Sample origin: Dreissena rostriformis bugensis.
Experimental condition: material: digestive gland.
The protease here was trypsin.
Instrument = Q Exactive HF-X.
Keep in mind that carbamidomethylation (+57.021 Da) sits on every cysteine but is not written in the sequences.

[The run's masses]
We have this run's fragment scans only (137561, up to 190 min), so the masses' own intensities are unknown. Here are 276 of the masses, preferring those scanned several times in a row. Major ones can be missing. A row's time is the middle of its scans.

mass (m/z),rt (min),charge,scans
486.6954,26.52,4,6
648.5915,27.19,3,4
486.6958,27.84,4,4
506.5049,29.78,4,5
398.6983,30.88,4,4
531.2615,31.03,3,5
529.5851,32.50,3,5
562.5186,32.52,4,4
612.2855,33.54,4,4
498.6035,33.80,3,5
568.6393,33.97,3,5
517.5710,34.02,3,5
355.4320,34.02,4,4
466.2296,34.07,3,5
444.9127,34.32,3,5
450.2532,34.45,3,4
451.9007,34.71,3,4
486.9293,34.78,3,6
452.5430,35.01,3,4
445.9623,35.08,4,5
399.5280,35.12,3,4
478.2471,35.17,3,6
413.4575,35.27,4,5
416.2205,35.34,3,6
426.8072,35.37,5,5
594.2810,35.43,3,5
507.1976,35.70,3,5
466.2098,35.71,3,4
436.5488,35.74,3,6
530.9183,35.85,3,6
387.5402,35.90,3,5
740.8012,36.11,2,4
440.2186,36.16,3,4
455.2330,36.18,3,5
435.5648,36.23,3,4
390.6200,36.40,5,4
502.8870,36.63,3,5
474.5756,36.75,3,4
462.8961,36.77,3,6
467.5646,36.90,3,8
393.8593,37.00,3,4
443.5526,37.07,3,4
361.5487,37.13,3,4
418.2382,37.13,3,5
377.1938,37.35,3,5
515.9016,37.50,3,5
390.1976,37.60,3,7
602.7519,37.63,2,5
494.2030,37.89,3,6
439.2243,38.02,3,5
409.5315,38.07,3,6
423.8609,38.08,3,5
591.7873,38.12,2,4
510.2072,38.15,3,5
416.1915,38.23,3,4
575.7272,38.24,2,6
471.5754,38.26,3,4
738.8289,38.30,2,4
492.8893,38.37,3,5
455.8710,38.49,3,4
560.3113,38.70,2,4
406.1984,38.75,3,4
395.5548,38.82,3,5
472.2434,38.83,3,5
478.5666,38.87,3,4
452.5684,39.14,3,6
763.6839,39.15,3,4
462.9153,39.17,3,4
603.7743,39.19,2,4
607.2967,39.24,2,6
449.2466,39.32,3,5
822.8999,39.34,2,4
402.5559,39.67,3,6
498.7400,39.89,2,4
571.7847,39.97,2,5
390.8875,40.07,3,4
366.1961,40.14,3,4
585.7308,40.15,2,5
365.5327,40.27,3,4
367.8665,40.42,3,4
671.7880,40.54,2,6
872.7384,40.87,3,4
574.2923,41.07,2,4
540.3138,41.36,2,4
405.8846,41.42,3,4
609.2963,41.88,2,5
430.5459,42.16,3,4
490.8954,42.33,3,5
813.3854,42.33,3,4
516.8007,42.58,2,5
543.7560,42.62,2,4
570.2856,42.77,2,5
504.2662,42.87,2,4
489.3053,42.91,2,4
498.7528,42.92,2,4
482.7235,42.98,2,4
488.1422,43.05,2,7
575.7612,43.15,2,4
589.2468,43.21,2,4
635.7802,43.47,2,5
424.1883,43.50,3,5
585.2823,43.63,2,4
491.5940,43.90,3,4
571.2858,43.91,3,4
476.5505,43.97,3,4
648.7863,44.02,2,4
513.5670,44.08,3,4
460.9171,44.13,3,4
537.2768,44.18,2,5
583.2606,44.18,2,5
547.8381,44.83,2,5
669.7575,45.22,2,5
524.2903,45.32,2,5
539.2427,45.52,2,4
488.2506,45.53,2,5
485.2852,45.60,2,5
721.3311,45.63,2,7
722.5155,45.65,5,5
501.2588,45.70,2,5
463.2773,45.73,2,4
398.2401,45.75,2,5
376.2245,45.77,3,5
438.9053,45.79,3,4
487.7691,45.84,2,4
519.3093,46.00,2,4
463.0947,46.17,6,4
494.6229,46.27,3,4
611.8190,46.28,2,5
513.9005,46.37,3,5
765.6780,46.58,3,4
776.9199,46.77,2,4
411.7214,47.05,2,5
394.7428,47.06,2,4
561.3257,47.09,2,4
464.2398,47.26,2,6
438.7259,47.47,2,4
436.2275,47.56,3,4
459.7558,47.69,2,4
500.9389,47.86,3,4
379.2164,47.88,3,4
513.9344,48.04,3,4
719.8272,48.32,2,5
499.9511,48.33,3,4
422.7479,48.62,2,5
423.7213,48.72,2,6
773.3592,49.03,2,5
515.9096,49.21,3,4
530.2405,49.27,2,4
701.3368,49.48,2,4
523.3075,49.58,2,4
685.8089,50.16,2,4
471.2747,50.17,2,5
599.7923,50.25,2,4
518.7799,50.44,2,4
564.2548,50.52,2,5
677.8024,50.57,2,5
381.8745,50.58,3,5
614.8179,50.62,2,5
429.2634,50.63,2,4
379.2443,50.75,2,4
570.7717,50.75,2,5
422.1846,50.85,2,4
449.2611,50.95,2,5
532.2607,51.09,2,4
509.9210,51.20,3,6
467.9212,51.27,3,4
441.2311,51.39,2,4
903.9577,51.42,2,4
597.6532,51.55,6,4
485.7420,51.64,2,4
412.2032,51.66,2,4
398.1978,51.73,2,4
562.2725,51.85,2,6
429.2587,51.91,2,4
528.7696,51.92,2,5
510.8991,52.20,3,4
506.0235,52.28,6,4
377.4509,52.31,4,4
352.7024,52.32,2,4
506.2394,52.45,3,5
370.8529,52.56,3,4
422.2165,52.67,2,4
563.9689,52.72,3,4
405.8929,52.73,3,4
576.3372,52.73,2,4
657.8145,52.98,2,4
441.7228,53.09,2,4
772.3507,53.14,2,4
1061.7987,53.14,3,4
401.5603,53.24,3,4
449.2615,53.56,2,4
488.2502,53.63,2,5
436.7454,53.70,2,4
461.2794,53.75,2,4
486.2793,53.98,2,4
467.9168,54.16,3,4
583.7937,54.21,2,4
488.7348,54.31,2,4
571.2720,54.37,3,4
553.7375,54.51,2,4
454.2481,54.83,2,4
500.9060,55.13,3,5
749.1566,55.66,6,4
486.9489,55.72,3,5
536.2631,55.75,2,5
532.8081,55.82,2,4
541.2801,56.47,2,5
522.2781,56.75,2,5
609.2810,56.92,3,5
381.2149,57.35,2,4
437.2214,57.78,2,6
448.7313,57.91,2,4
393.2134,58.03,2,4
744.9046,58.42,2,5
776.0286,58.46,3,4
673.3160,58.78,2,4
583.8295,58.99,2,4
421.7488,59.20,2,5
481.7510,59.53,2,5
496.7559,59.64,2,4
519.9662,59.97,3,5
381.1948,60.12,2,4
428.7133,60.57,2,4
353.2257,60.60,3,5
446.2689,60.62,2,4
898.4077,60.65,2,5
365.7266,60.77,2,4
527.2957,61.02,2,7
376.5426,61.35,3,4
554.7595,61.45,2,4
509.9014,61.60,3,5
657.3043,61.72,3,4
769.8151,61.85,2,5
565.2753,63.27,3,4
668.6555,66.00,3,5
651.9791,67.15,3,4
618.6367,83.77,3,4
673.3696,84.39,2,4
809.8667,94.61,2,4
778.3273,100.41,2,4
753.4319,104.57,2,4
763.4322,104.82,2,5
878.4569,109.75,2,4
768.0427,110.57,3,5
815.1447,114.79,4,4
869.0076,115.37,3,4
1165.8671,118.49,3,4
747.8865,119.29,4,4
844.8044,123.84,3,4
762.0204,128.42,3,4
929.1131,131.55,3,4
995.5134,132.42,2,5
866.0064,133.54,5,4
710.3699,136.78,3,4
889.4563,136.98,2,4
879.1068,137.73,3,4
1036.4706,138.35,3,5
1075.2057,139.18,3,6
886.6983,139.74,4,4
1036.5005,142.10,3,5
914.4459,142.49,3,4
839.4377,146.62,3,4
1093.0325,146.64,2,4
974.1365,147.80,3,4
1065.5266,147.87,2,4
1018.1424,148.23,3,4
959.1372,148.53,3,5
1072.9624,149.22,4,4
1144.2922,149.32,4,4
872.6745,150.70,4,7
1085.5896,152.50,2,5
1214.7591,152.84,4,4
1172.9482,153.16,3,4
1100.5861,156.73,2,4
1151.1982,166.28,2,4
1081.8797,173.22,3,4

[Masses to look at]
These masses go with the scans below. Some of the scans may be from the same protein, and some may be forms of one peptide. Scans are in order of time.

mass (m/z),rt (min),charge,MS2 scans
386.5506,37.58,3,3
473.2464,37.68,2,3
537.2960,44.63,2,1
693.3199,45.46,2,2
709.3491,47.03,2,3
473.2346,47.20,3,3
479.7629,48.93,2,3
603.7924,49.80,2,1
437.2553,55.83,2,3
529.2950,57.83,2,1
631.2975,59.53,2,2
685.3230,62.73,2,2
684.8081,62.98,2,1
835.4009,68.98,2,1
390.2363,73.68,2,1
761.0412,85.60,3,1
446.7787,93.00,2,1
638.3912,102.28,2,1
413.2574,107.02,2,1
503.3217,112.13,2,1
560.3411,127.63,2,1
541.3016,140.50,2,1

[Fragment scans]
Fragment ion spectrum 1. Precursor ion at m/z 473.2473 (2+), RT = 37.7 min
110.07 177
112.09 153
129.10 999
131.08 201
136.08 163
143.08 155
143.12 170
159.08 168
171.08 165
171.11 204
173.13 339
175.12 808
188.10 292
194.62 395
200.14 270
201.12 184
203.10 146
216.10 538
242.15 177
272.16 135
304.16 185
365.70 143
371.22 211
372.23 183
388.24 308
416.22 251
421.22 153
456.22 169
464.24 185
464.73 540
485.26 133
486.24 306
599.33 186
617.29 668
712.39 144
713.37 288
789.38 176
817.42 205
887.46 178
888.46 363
Fragment assignments:
175.12 y1
388.24 y3
365.70 y6(2+)
416.22 y7(2+)
216.10 b2
371.22 y3-NH3
485.26 y4-H2O
486.24 y4-NH3
599.33 y5-NH3
712.39 y6-H2O
713.37 y6-NH3
188.10 a2
464.24 precursor-H2O(2+)
464.73 precursor-NH3(2+)
112.09 imm(R-NH3)
Rank 1: NTNIDGRR
Estimated confidence: 0.98
Source protein: Small ribosomal subunit protein uS13 (DPMN_152535, A0A9D4FJ26, Dreissena polymorpha)

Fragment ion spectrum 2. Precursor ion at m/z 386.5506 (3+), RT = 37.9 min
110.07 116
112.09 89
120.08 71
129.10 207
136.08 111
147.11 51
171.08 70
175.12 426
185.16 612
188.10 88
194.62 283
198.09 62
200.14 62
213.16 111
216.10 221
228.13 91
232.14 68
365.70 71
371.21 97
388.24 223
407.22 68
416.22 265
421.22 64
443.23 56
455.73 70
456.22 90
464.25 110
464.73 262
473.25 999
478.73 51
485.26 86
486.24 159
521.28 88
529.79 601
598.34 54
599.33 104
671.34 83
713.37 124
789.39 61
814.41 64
Against scan 1, the neutral mass is about 212.15 Da heavier. Recurring here: that scan's y1, y3, y6(2+) and y7(2+).
Fragment assignments:
175.12 y1
388.24 y3
194.62 y3(2+)
365.70 y6(2+)
416.22 y7(2+)
473.25 y8(2+)
529.79 y9(2+)
213.16 b2
371.21 y3-NH3
485.26 y4-H2O
486.24 y4-NH3
598.34 y5-H2O
599.33 y5-NH3
713.37 y6-NH3
814.41 y7-NH3
407.22 y7-H2O(2+)
464.25 y8-H2O(2+)
464.73 y8-NH3(2+)
521.28 y9-NH3(2+)
185.16 a2
188.10 NT-CO internal
198.09 NT-H2O internal
200.14 LN-CO internal
216.10 NT internal
228.13 LN internal
443.23 LNTN internal
112.09 imm(R-NH3)
Rank 1: VLNTNIDGRR
Estimated confidence: 0.99
Source protein: Small ribosomal subunit protein uS13 (DPMN_152535, A0A9D4FJ26, Dreissena polymorpha)

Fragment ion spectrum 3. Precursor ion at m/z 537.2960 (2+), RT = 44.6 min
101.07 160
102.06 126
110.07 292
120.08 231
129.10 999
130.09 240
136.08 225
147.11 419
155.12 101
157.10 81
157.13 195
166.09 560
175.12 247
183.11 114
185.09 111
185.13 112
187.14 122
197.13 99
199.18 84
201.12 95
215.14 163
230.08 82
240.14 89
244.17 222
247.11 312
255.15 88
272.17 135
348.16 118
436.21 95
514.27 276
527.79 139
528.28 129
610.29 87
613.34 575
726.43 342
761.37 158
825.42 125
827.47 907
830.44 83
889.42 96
Fragment assignments:
175.12 y1
272.17 y2
514.27 y4
613.34 y5
726.43 y6
827.47 y7
247.11 b2
348.16 b3
255.15 y2-NH3
183.11 b2-CH4SO
528.28 precursor-H2O(2+)
101.07 imm(Q)
Rank 1: VM[Oxidation]TIVQNPR
Estimated confidence: 0.90
Source protein: Small ribosomal subunit protein uS13 (DPMN_152535, A0A9D4FJ26, Dreissena polymorpha)

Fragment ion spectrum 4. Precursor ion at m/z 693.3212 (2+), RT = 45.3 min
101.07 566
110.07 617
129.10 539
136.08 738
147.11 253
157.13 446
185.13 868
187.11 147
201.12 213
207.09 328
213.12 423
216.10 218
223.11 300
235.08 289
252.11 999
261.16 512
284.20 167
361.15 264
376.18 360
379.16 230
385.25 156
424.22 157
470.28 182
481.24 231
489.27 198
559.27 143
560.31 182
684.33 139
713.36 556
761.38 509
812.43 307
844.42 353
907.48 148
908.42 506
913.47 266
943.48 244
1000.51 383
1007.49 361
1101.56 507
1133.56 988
Fragment assignments:
147.11 y1
261.16 y2
376.18 y3
489.27 y4
560.31 y5
761.38 y7
908.42 y8
1007.49 y9
379.16 b3
129.10 y1-H2O
844.42 y8-CH4SO
943.48 y9-CH4SO
559.27 y10-H2O(2+)
361.15 b3-H2O
223.11 a2
101.07 imm(Q)
136.08 imm(Y)
Rank 1: YSQVM[Oxidation]SNALDNK
Estimated confidence: 0.99
Source protein: Small ribosomal subunit protein uS13 (DPMN_152535, A0A9D4FJ26, Dreissena polymorpha)

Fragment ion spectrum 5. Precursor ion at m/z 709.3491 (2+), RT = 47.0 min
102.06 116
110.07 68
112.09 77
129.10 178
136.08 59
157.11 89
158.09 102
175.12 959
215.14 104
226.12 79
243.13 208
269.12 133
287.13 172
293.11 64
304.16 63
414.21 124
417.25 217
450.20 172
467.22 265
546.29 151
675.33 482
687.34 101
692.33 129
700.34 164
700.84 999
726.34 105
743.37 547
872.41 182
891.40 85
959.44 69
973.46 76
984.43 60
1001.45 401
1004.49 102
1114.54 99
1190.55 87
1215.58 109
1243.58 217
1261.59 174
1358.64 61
Fragment assignments:
175.12 y1
304.16 y2
417.25 y3
546.29 y4
675.33 y5
891.40 y7
1004.49 y8
1190.55 y10
1261.59 y11
414.21 b4
743.37 b7
872.41 b8
1001.45 b9
1114.54 b10
1243.58 b11
157.11 y1-H2O
158.09 y1-NH3
287.13 y2-NH3
726.34 b7-NH3
984.43 b9-NH3
973.46 a9
1215.58 a11
700.34 precursor-H2O(2+)
700.84 precursor-NH3(2+)
215.14 LT internal
243.13 EL internal
102.06 imm(E)
112.09 imm(R-NH3)
Rank 1: RAGELTDEEIER
Estimated confidence: 0.99
Source protein: Small ribosomal subunit protein uS13 (DPMN_152535, A0A9D4FJ26, Dreissena polymorpha)

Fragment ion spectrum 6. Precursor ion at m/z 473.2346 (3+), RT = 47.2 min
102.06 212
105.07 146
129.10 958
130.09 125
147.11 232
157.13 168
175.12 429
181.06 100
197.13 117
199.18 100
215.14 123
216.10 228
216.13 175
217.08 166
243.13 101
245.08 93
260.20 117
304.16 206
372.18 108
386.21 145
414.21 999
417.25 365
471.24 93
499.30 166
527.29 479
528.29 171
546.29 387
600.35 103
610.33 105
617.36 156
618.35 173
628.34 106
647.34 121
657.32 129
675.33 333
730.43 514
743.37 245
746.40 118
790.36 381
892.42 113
Same neutral mass as scan 5, in a different charge state and at about the same time. Shared peaks include that scan's b4, b7, y1, y2, y3, y4 and y5.
Fragment assignments:
175.12 y1
304.16 y2
417.25 y3
546.29 y4
675.33 y5
790.36 y6
414.21 b4
527.29 b5
628.34 b6
743.37 b7
657.32 y5-H2O
610.33 b6-H2O
386.21 a4
499.30 a5
600.35 a6
197.13 LT-H2O internal
215.14 LT internal
217.08 TD internal
243.13 EL internal
245.08 DE internal
372.18 EEI internal
102.06 imm(E)
Rank 1: RAGELTDEEIER
Estimated confidence: 0.99
Source protein: Small ribosomal subunit protein uS13 (DPMN_152535, A0A9D4FJ26, Dreissena polymorpha)

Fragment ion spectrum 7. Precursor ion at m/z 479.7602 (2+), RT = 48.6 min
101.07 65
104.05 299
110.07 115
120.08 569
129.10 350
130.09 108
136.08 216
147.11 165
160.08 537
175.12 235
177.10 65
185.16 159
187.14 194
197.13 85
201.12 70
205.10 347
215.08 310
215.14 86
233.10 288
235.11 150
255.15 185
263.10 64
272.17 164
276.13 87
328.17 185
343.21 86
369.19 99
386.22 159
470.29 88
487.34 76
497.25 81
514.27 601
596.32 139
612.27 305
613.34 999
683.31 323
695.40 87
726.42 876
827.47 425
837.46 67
Against scan 3, the neutral mass is about 115.07 Da lighter. Shared peaks include that scan's y1, y2, y4, y5, y6 and y7.
Fragment assignments:
175.12 y1
272.17 y2
386.22 y3
514.27 y4
613.34 y5
726.42 y6
827.47 y7
233.10 b2
255.15 y2-NH3
369.19 y3-NH3
497.25 y4-NH3
215.08 b2-H2O
328.17 b3-H2O
205.10 a2
187.14 TI-CO internal
197.13 TI-H2O internal
215.14 TI internal
101.07 imm(Q)
104.05 imm(M)
Rank 1: MTIVQNPR
Estimated confidence: 0.99
Source protein: Small ribosomal subunit protein uS13 (DPMN_152535, A0A9D4FJ26, Dreissena polymorpha)

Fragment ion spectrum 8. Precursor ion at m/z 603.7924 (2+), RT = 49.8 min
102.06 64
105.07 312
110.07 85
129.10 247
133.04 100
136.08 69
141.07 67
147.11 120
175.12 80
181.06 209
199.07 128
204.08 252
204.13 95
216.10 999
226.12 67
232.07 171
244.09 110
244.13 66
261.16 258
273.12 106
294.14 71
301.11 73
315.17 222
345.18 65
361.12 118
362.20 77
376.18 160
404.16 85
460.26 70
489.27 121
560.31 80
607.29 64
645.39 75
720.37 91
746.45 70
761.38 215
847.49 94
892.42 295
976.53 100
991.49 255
Relative to scan 4, this peptide measures about 179.06 Da lighter. The peaks in common include scan 4's y1, y2, y3, y4, y5 and y7.
Fragment assignments:
147.11 y1
261.16 y2
376.18 y3
489.27 y4
560.31 y5
761.38 y7
892.42 y8
991.49 y9
216.10 b2
315.17 b3
129.10 y1-H2O
244.13 y2-NH3
199.07 b2-NH3
273.12 SNA internal
404.16 MSNA internal
Rank 1: SQVMSNALDNK
Estimated confidence: 0.99
Source protein: Small ribosomal subunit protein uS13 (DPMN_152535, A0A9D4FJ26, Dreissena polymorpha)

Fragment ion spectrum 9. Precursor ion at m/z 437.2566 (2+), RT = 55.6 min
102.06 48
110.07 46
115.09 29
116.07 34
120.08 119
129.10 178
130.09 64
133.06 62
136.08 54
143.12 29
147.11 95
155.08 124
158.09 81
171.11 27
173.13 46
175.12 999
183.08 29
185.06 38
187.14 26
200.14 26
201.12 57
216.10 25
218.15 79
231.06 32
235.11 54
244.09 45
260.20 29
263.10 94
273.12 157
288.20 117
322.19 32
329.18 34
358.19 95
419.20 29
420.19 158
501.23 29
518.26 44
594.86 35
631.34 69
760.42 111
Fragment assignments:
147.11 y1
260.20 y2
760.42 y7
171.11 b2
501.23 b5
129.10 y1-H2O
130.09 y1-NH3
143.12 a2
Rank 1: LGDSQLIK
Estimated confidence: 0.80
Could also be: AVDVTQLK (0.05)
Source protein: RSE1/DDB1/CPSF1 first beta-propeller domain-containing protein (DPMN_006552, A0A9D4MUT1, Dreissena polymorpha), if the peptide is right

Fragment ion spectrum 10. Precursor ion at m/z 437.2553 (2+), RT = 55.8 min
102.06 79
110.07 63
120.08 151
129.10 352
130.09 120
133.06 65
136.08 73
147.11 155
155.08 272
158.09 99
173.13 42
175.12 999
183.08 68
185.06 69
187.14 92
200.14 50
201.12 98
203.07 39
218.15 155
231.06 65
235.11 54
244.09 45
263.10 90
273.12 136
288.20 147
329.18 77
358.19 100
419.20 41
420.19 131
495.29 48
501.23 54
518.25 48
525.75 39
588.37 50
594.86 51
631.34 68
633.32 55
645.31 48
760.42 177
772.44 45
Fragment assignments:
147.11 y1
588.37 y5
760.42 y7
501.23 b5
129.10 y1-H2O
130.09 y1-NH3
Rank 1: LGDSQLIK
Estimated confidence: 0.90
Source protein: RSE1/DDB1/CPSF1 first beta-propeller domain-containing protein (DPMN_006552, A0A9D4MUT1, Dreissena polymorpha)

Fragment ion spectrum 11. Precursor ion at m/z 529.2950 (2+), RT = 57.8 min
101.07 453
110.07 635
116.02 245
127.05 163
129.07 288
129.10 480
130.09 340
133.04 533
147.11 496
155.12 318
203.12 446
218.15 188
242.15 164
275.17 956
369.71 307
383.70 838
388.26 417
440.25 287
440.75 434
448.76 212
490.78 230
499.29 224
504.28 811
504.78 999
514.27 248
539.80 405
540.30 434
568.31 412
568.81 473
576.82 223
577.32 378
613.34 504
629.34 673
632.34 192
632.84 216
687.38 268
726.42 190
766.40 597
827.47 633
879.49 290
Relative to scan 3, this peptide measures about 16.00 Da lighter. The peaks in common include scan 3's y4, y5, y6 and y7.
Fragment assignments:
514.27 y4
613.34 y5
726.42 y6
827.47 y7
203.12 a2
101.07 imm(Q)
Rank 1: VMTIVQNPR
Estimated confidence: 0.90
Source protein: Small ribosomal subunit protein uS13 (DPMN_152535, A0A9D4FJ26, Dreissena polymorpha)

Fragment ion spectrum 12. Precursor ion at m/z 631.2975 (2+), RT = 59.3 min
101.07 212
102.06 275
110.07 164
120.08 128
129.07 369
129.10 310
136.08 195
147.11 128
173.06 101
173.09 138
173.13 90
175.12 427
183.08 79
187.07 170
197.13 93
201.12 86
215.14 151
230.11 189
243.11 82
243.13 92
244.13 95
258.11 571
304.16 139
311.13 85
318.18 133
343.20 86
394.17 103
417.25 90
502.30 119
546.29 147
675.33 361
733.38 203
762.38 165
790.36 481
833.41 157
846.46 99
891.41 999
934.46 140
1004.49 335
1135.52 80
Compared with scan 6, this peptide measures about 156.10 Da lighter. The peaks in common include that scan's y1, y2, y3, y4, y5 and y6. Shifted by that mass: that scan's b4 to 258.11 (b3 here).
Fragment assignments:
175.12 y1
304.16 y2
417.25 y3
546.29 y4
675.33 y5
790.36 y6
891.41 y7
1004.49 y8
129.07 b2
258.11 b3
101.07 a2
230.11 a3
187.07 GE internal
197.13 LT-H2O internal
215.14 LT internal
243.13 EL internal
102.06 imm(E)
Rank 1: AGELTDEEIER
Estimated confidence: 0.99
Source protein: Small ribosomal subunit protein uS13 (DPMN_152535, A0A9D4FJ26, Dreissena polymorpha)

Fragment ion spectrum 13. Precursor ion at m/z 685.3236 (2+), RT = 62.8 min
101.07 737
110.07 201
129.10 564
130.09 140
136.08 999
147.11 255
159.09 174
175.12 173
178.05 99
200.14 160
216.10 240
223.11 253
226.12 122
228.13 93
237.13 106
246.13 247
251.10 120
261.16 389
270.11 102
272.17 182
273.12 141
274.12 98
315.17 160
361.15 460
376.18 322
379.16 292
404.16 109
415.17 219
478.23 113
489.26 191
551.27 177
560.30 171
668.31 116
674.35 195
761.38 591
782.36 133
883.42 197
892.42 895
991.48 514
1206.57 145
Relative to scan 4, this peptide measures about 16.00 Da lighter. Recurring here: that scan's b3, y1, y2, y3, y4, y5 and y7. Shifted by that mass: scan 4's y8 to 892.42, y9 to 991.48.
Fragment assignments:
147.11 y1
261.16 y2
376.18 y3
489.26 y4
560.30 y5
674.35 y6
761.38 y7
892.42 y8
991.48 y9
1206.57 y11
251.10 b2
379.16 b3
478.23 b4
129.10 y1-H2O
130.09 y1-NH3
551.27 y10-H2O(2+)
361.15 b3-H2O
223.11 a2
200.14 QV-CO internal
216.10 SQ internal
228.13 QV internal
273.12 SNA internal
315.17 SQV internal
404.16 MSNA internal
101.07 imm(Q)
136.08 imm(Y)
Rank 1: YSQVMSNALDNK
Estimated confidence: 0.99
Source protein: Small ribosomal subunit protein uS13 (DPMN_152535, A0A9D4FJ26, Dreissena polymorpha)

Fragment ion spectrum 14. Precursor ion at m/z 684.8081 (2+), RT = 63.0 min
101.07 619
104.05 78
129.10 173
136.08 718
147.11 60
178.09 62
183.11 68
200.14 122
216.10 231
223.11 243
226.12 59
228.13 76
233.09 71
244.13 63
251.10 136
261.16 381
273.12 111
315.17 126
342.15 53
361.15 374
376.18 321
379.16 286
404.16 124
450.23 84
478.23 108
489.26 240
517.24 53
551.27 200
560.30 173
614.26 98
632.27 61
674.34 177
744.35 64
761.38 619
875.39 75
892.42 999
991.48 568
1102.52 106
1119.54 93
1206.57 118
Fragment assignments:
147.11 y1
261.16 y2
376.18 y3
489.26 y4
560.30 y5
744.35 y7
251.10 b2
379.16 b3
478.23 b4
129.10 y1-H2O
244.13 y2-NH3
233.09 b2-H2O
361.15 b3-H2O
223.11 a2
450.23 a4
315.17 SQV internal
101.07 imm(Q)
104.05 imm(M)
136.08 imm(Y)
Rank 1: YSQVM[Oxidation]SN[Ammonia-loss]ALDNK
Estimated confidence: 0.35
Source protein: Small ribosomal subunit protein uS13 (DPMN_152535, A0A9D4FJ26, Dreissena polymorpha), if the peptide is right

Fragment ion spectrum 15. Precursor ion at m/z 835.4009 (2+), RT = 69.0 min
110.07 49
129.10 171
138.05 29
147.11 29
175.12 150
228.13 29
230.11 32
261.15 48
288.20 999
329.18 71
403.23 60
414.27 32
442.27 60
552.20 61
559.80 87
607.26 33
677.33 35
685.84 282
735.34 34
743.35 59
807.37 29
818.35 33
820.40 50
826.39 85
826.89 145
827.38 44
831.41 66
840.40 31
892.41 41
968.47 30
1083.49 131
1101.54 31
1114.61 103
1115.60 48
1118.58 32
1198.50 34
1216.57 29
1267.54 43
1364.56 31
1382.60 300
Against scan 13, the neutral mass is about 300.15 Da heavier. Shared peaks include scan 13's y1, y2 and y8.
Fragment assignments:
147.11 y1
261.15 y2
892.41 y8
129.10 y1-H2O
1101.54 y10-H2O
826.39 precursor-H2O(2+)
826.89 precursor-NH3(2+)
Rank 1: DGKYSQVMSNALDNK
Estimated confidence: 0.60
Source protein: Small ribosomal subunit protein uS13 (DPMN_152535, A0A9D4FJ26, Dreissena polymorpha), if the peptide is right

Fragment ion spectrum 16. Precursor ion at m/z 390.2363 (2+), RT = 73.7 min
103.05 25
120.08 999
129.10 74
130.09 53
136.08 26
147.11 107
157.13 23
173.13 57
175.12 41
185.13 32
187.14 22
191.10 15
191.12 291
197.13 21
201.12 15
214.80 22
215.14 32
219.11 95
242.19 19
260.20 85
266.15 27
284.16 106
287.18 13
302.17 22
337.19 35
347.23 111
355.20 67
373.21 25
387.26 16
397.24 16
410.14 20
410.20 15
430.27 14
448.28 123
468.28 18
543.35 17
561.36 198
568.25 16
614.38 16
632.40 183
Fragment assignments:
147.11 y1
260.20 y2
347.23 y3
448.28 y4
561.36 y5
632.40 y6
219.11 b2
129.10 y1-H2O
130.09 y1-NH3
242.19 y2-H2O
430.27 y4-H2O
543.35 y5-H2O
614.38 y6-H2O
191.12 a2
157.13 AL-CO internal
173.13 SI-CO internal
185.13 AL internal
187.14 LT-CO internal
197.13 LT-H2O internal
201.12 SI internal
215.14 LT internal
284.16 LTS-H2O internal
302.17 LTS internal
373.21 ALTS internal
120.08 imm(F)
Rank 1: FALTSIK
Estimated confidence: 0.99
Source protein: Small ribosomal subunit protein uS13 (DPMN_152535, A0A9D4FJ26, Dreissena polymorpha)

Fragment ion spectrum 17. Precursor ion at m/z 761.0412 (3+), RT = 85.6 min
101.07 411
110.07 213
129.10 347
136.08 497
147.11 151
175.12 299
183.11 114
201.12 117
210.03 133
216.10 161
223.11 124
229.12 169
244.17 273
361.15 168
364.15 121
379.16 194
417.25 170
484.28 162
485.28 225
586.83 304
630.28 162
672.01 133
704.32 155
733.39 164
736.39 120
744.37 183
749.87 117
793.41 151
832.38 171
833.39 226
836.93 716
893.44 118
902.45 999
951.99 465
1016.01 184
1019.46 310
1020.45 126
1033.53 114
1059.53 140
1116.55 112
Fragment assignments:
175.12 y1
417.25 y3
586.83 y9(2+)
736.39 y12(2+)
793.41 y13(2+)
836.93 y14(2+)
902.45 y15(2+)
951.99 y16(2+)
1016.01 y17(2+)
1059.53 y18(2+)
379.16 b3
893.44 y15-H2O(2+)
361.15 b3-H2O
223.11 a2
201.12 LD-CO internal
216.10 SQ internal
229.12 LD internal
101.07 imm(Q)
136.08 imm(Y)
Rank 1: YSQVMSNALDNKLREDLER
Estimated confidence: 0.90
Source protein: Small ribosomal subunit protein uS13 (DPMN_152535, A0A9D4FJ26, Dreissena polymorpha)

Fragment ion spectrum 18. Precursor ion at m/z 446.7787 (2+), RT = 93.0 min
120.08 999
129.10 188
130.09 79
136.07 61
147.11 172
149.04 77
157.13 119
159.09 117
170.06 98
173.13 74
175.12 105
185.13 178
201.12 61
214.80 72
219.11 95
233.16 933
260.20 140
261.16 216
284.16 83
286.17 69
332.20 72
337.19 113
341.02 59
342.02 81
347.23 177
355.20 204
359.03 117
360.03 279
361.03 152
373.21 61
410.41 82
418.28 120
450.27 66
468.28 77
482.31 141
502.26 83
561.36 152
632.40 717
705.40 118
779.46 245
Relative to scan 16, the neutral mass is about 113.08 Da heavier. Recurring here: that scan's y1, y2, y3, y5 and y6. Shifted by that mass: that scan's b2 to 332.20 (b3 here).
Fragment assignments:
147.11 y1
260.20 y2
347.23 y3
561.36 y5
632.40 y6
779.46 y7
261.16 b2
332.20 b3
129.10 y1-H2O
130.09 y1-NH3
233.16 a2
157.13 AL-CO internal
173.13 SI-CO internal
185.13 AL internal
201.12 SI internal
219.11 FA internal
286.17 ALT internal
373.21 ALTS internal
120.08 imm(F)
Rank 1: LFALTSIK
Estimated confidence: 0.99
Source protein: Small ribosomal subunit protein uS13 (DPMN_152535, A0A9D4FJ26, Dreissena polymorpha)

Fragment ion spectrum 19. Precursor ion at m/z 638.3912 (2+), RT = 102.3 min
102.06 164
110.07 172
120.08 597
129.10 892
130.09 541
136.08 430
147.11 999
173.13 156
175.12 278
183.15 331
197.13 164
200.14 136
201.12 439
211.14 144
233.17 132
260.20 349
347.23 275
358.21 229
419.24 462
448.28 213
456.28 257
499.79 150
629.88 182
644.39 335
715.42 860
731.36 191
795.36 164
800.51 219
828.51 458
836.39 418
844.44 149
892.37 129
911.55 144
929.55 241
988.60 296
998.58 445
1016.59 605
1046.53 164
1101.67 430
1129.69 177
Relative to scan 18, the neutral mass is about 383.23 Da heavier. Recurring here: that scan's y1, y2 and y3. Moved by the same mass: scan 18's b2 to 644.39 (b5 here), b3 to 715.42 (b6 here).
Fragment assignments:
147.11 y1
260.20 y2
347.23 y3
448.28 y4
644.39 b5
715.42 b6
358.21 b6(2+)
828.51 b7
929.55 b8
1016.59 b9
1129.69 b10
129.10 y1-H2O
130.09 y1-NH3
988.60 y9-NH3
1101.67 y10-H2O
911.55 b8-H2O
456.28 b8-H2O(2+)
998.58 b9-H2O
499.79 b9-H2O(2+)
800.51 a7
629.88 precursor-NH3(2+)
173.13 SI-CO internal
201.12 SI internal
120.08 imm(F)
Rank 1: RNILFALTSIK
Estimated confidence: 0.99
Source protein: Small ribosomal subunit protein uS13 (DPMN_152535, A0A9D4FJ26, Dreissena polymorpha)

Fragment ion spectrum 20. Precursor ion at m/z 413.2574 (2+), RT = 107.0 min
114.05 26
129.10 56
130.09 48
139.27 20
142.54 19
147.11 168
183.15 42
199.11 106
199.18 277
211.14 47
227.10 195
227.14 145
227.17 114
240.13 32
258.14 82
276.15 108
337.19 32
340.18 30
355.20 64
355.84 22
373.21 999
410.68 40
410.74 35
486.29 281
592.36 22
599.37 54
Fragment assignments:
147.11 y1
276.15 y2
373.21 y3
486.29 y4
599.37 y5
114.05 b1
227.14 b2
129.10 y1-H2O
130.09 y1-NH3
258.14 y2-H2O
355.20 y3-H2O
183.15 IP-CO internal
199.11 PE-CO internal
199.18 LI-CO internal
211.14 IP internal
227.10 PE internal
227.17 LI internal
340.18 IPE internal
Rank 1: [Acetyl]-ALIIPEK
Estimated confidence: 0.99
Source protein: Small ribosomal subunit protein uS13 (DPMN_152535, A0A9D4FJ26, Dreissena polymorpha)

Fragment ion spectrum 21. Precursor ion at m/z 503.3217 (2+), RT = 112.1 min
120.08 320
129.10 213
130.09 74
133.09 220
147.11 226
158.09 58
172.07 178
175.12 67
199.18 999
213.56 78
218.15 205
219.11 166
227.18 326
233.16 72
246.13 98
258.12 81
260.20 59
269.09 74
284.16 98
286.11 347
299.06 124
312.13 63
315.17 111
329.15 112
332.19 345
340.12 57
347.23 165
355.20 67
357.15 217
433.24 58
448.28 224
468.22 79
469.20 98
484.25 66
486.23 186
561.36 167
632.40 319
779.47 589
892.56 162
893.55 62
Relative to scan 18, the neutral mass is about 113.09 Da heavier. Recurring here: scan 18's y1, y2, y3, y5, y6 and y7.
Fragment assignments:
147.11 y1
260.20 y2
347.23 y3
448.28 y4
561.36 y5
632.40 y6
779.47 y7
892.56 y8
227.18 b2
129.10 y1-H2O
130.09 y1-NH3
199.18 a2
219.11 FA internal
433.24 FALT internal
120.08 imm(F)
Rank 1: ILFALTSIK
Estimated confidence: 0.99
Source protein: Small ribosomal subunit protein uS13 (DPMN_152535, A0A9D4FJ26, Dreissena polymorpha)

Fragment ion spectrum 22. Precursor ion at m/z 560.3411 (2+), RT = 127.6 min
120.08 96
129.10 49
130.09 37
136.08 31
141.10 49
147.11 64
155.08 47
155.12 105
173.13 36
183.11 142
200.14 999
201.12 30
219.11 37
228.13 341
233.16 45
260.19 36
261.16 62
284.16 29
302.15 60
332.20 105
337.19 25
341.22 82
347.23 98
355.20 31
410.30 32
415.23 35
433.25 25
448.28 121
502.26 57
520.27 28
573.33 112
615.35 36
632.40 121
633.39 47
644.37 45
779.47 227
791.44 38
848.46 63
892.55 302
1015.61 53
Against scan 21, the neutral mass is about 114.04 Da heavier. The peaks in common include that scan's y1, y2, y3, y4, y6, y7 and y8. Moved by the same mass: that scan's b2 to 341.22 (b3 here).
Fragment assignments:
147.11 y1
260.19 y2
347.23 y3
448.28 y4
632.40 y6
779.47 y7
892.55 y8
228.13 b2
341.22 b3
129.10 y1-H2O
130.09 y1-NH3
200.14 a2
173.13 SI-CO internal
183.11 SI-H2O internal
201.12 SI internal
219.11 FA internal
233.16 LF-CO internal
261.16 LF internal
332.20 LFA internal
120.08 imm(F)
Rank 1: NILFALTSIK
Estimated confidence: 0.99
Source protein: Small ribosomal subunit protein uS13 (DPMN_152535, A0A9D4FJ26, Dreissena polymorpha)

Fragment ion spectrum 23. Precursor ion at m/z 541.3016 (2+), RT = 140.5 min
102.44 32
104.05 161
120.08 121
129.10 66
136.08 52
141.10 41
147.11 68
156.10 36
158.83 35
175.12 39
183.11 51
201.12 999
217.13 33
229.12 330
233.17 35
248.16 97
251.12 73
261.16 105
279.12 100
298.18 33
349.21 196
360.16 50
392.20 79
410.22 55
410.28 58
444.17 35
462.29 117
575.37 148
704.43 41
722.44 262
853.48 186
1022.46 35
Fragment assignments:
147.11 y1
248.16 y2
349.21 y3
462.29 y4
575.37 y5
722.44 y6
853.48 y7
229.12 b2
360.16 b3
129.10 y1-H2O
704.43 y6-H2O
201.12 a2
233.17 FL-CO internal
251.12 MF-CO internal
261.16 FL internal
279.12 MF internal
392.20 LMF internal
104.05 imm(M)
120.08 imm(F)
Rank 1: DLMFLLTTK
Estimated confidence: 0.99
Source protein: RSE1/DDB1/CPSF1 first beta-propeller domain-containing protein (DPMN_006552, A0A9D4MUT1, Dreissena polymorpha)

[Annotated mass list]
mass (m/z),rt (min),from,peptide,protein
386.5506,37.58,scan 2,VLNTNIDGRR,Small ribosomal subunit protein uS13 (A0A9D4FJ26)
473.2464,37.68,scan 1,NTNIDGRR,Small ribosomal subunit protein uS13 (A0A9D4FJ26)
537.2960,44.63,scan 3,VM[Oxidation]TIVQNPR,Small ribosomal subunit protein uS13 (A0A9D4FJ26)
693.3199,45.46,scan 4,YSQVM[Oxidation]SNALDNK,Small ribosomal subunit protein uS13 (A0A9D4FJ26)
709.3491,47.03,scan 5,RAGELTDEEIER,Small ribosomal subunit protein uS13 (A0A9D4FJ26)
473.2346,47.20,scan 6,RAGELTDEEIER,Small ribosomal subunit protein uS13 (A0A9D4FJ26)
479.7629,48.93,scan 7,MTIVQNPR,Small ribosomal subunit protein uS13 (A0A9D4FJ26)
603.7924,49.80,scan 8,SQVMSNALDNK,Small ribosomal subunit protein uS13 (A0A9D4FJ26)
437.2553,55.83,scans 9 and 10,LGDSQLIK,RSE1/DDB1/CPSF1 first beta-propeller domain-containing protein (A0A9D4MUT1)
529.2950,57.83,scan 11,VMTIVQNPR,Small ribosomal subunit protein uS13 (A0A9D4FJ26)
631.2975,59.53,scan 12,AGELTDEEIER,Small ribosomal subunit protein uS13 (A0A9D4FJ26)
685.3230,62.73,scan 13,YSQVMSNALDNK,Small ribosomal subunit protein uS13 (A0A9D4FJ26)
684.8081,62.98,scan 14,YSQVM[Oxidation]SN[Ammonia-loss]ALDNK (only a guess),"Small ribosomal subunit protein uS13 (A0A9D4FJ26), if the peptide is right"
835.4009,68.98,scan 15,DGKYSQVMSNALDNK (uncertain),"Small ribosomal subunit protein uS13 (A0A9D4FJ26), if the peptide is right"
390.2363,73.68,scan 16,FALTSIK,Small ribosomal subunit protein uS13 (A0A9D4FJ26)
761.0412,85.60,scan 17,YSQVMSNALDNKLREDLER,Small ribosomal subunit protein uS13 (A0A9D4FJ26)
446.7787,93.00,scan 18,LFALTSIK,Small ribosomal subunit protein uS13 (A0A9D4FJ26)
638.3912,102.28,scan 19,RNILFALTSIK,Small ribosomal subunit protein uS13 (A0A9D4FJ26)
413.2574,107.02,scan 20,[Acetyl]-ALIIPEK,Small ribosomal subunit protein uS13 (A0A9D4FJ26)
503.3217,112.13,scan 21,ILFALTSIK,Small ribosomal subunit protein uS13 (A0A9D4FJ26)
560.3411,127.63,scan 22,NILFALTSIK,Small ribosomal subunit protein uS13 (A0A9D4FJ26)
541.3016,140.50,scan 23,DLMFLLTTK,RSE1/DDB1/CPSF1 first beta-propeller domain-containing protein (A0A9D4MUT1)

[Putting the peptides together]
- Scans 1, 2, 3, 4, 5, 6, 7, 8, 11, 12, 13, 16, 17, 18, 19, 20, 21 and 22: 15 peptides of Small ribosomal subunit protein uS13 (DPMN_152535, A0A9D4FJ26, Dreissena polymorpha). These scans cover residues 2-8, 15-34, 55-75 and 95-113 of its 152 residues. Scans 14 and 15 may belong here too.
- Scans 10 and 23: 2 peptides of RSE1/DDB1/CPSF1 first beta-propeller domain-containing protein (DPMN_006552, A0A9D4MUT1, Dreissena polymorpha). These scans cover residues 75-83 and 328-335 of its 378 residues. Scan 9 may belong here too.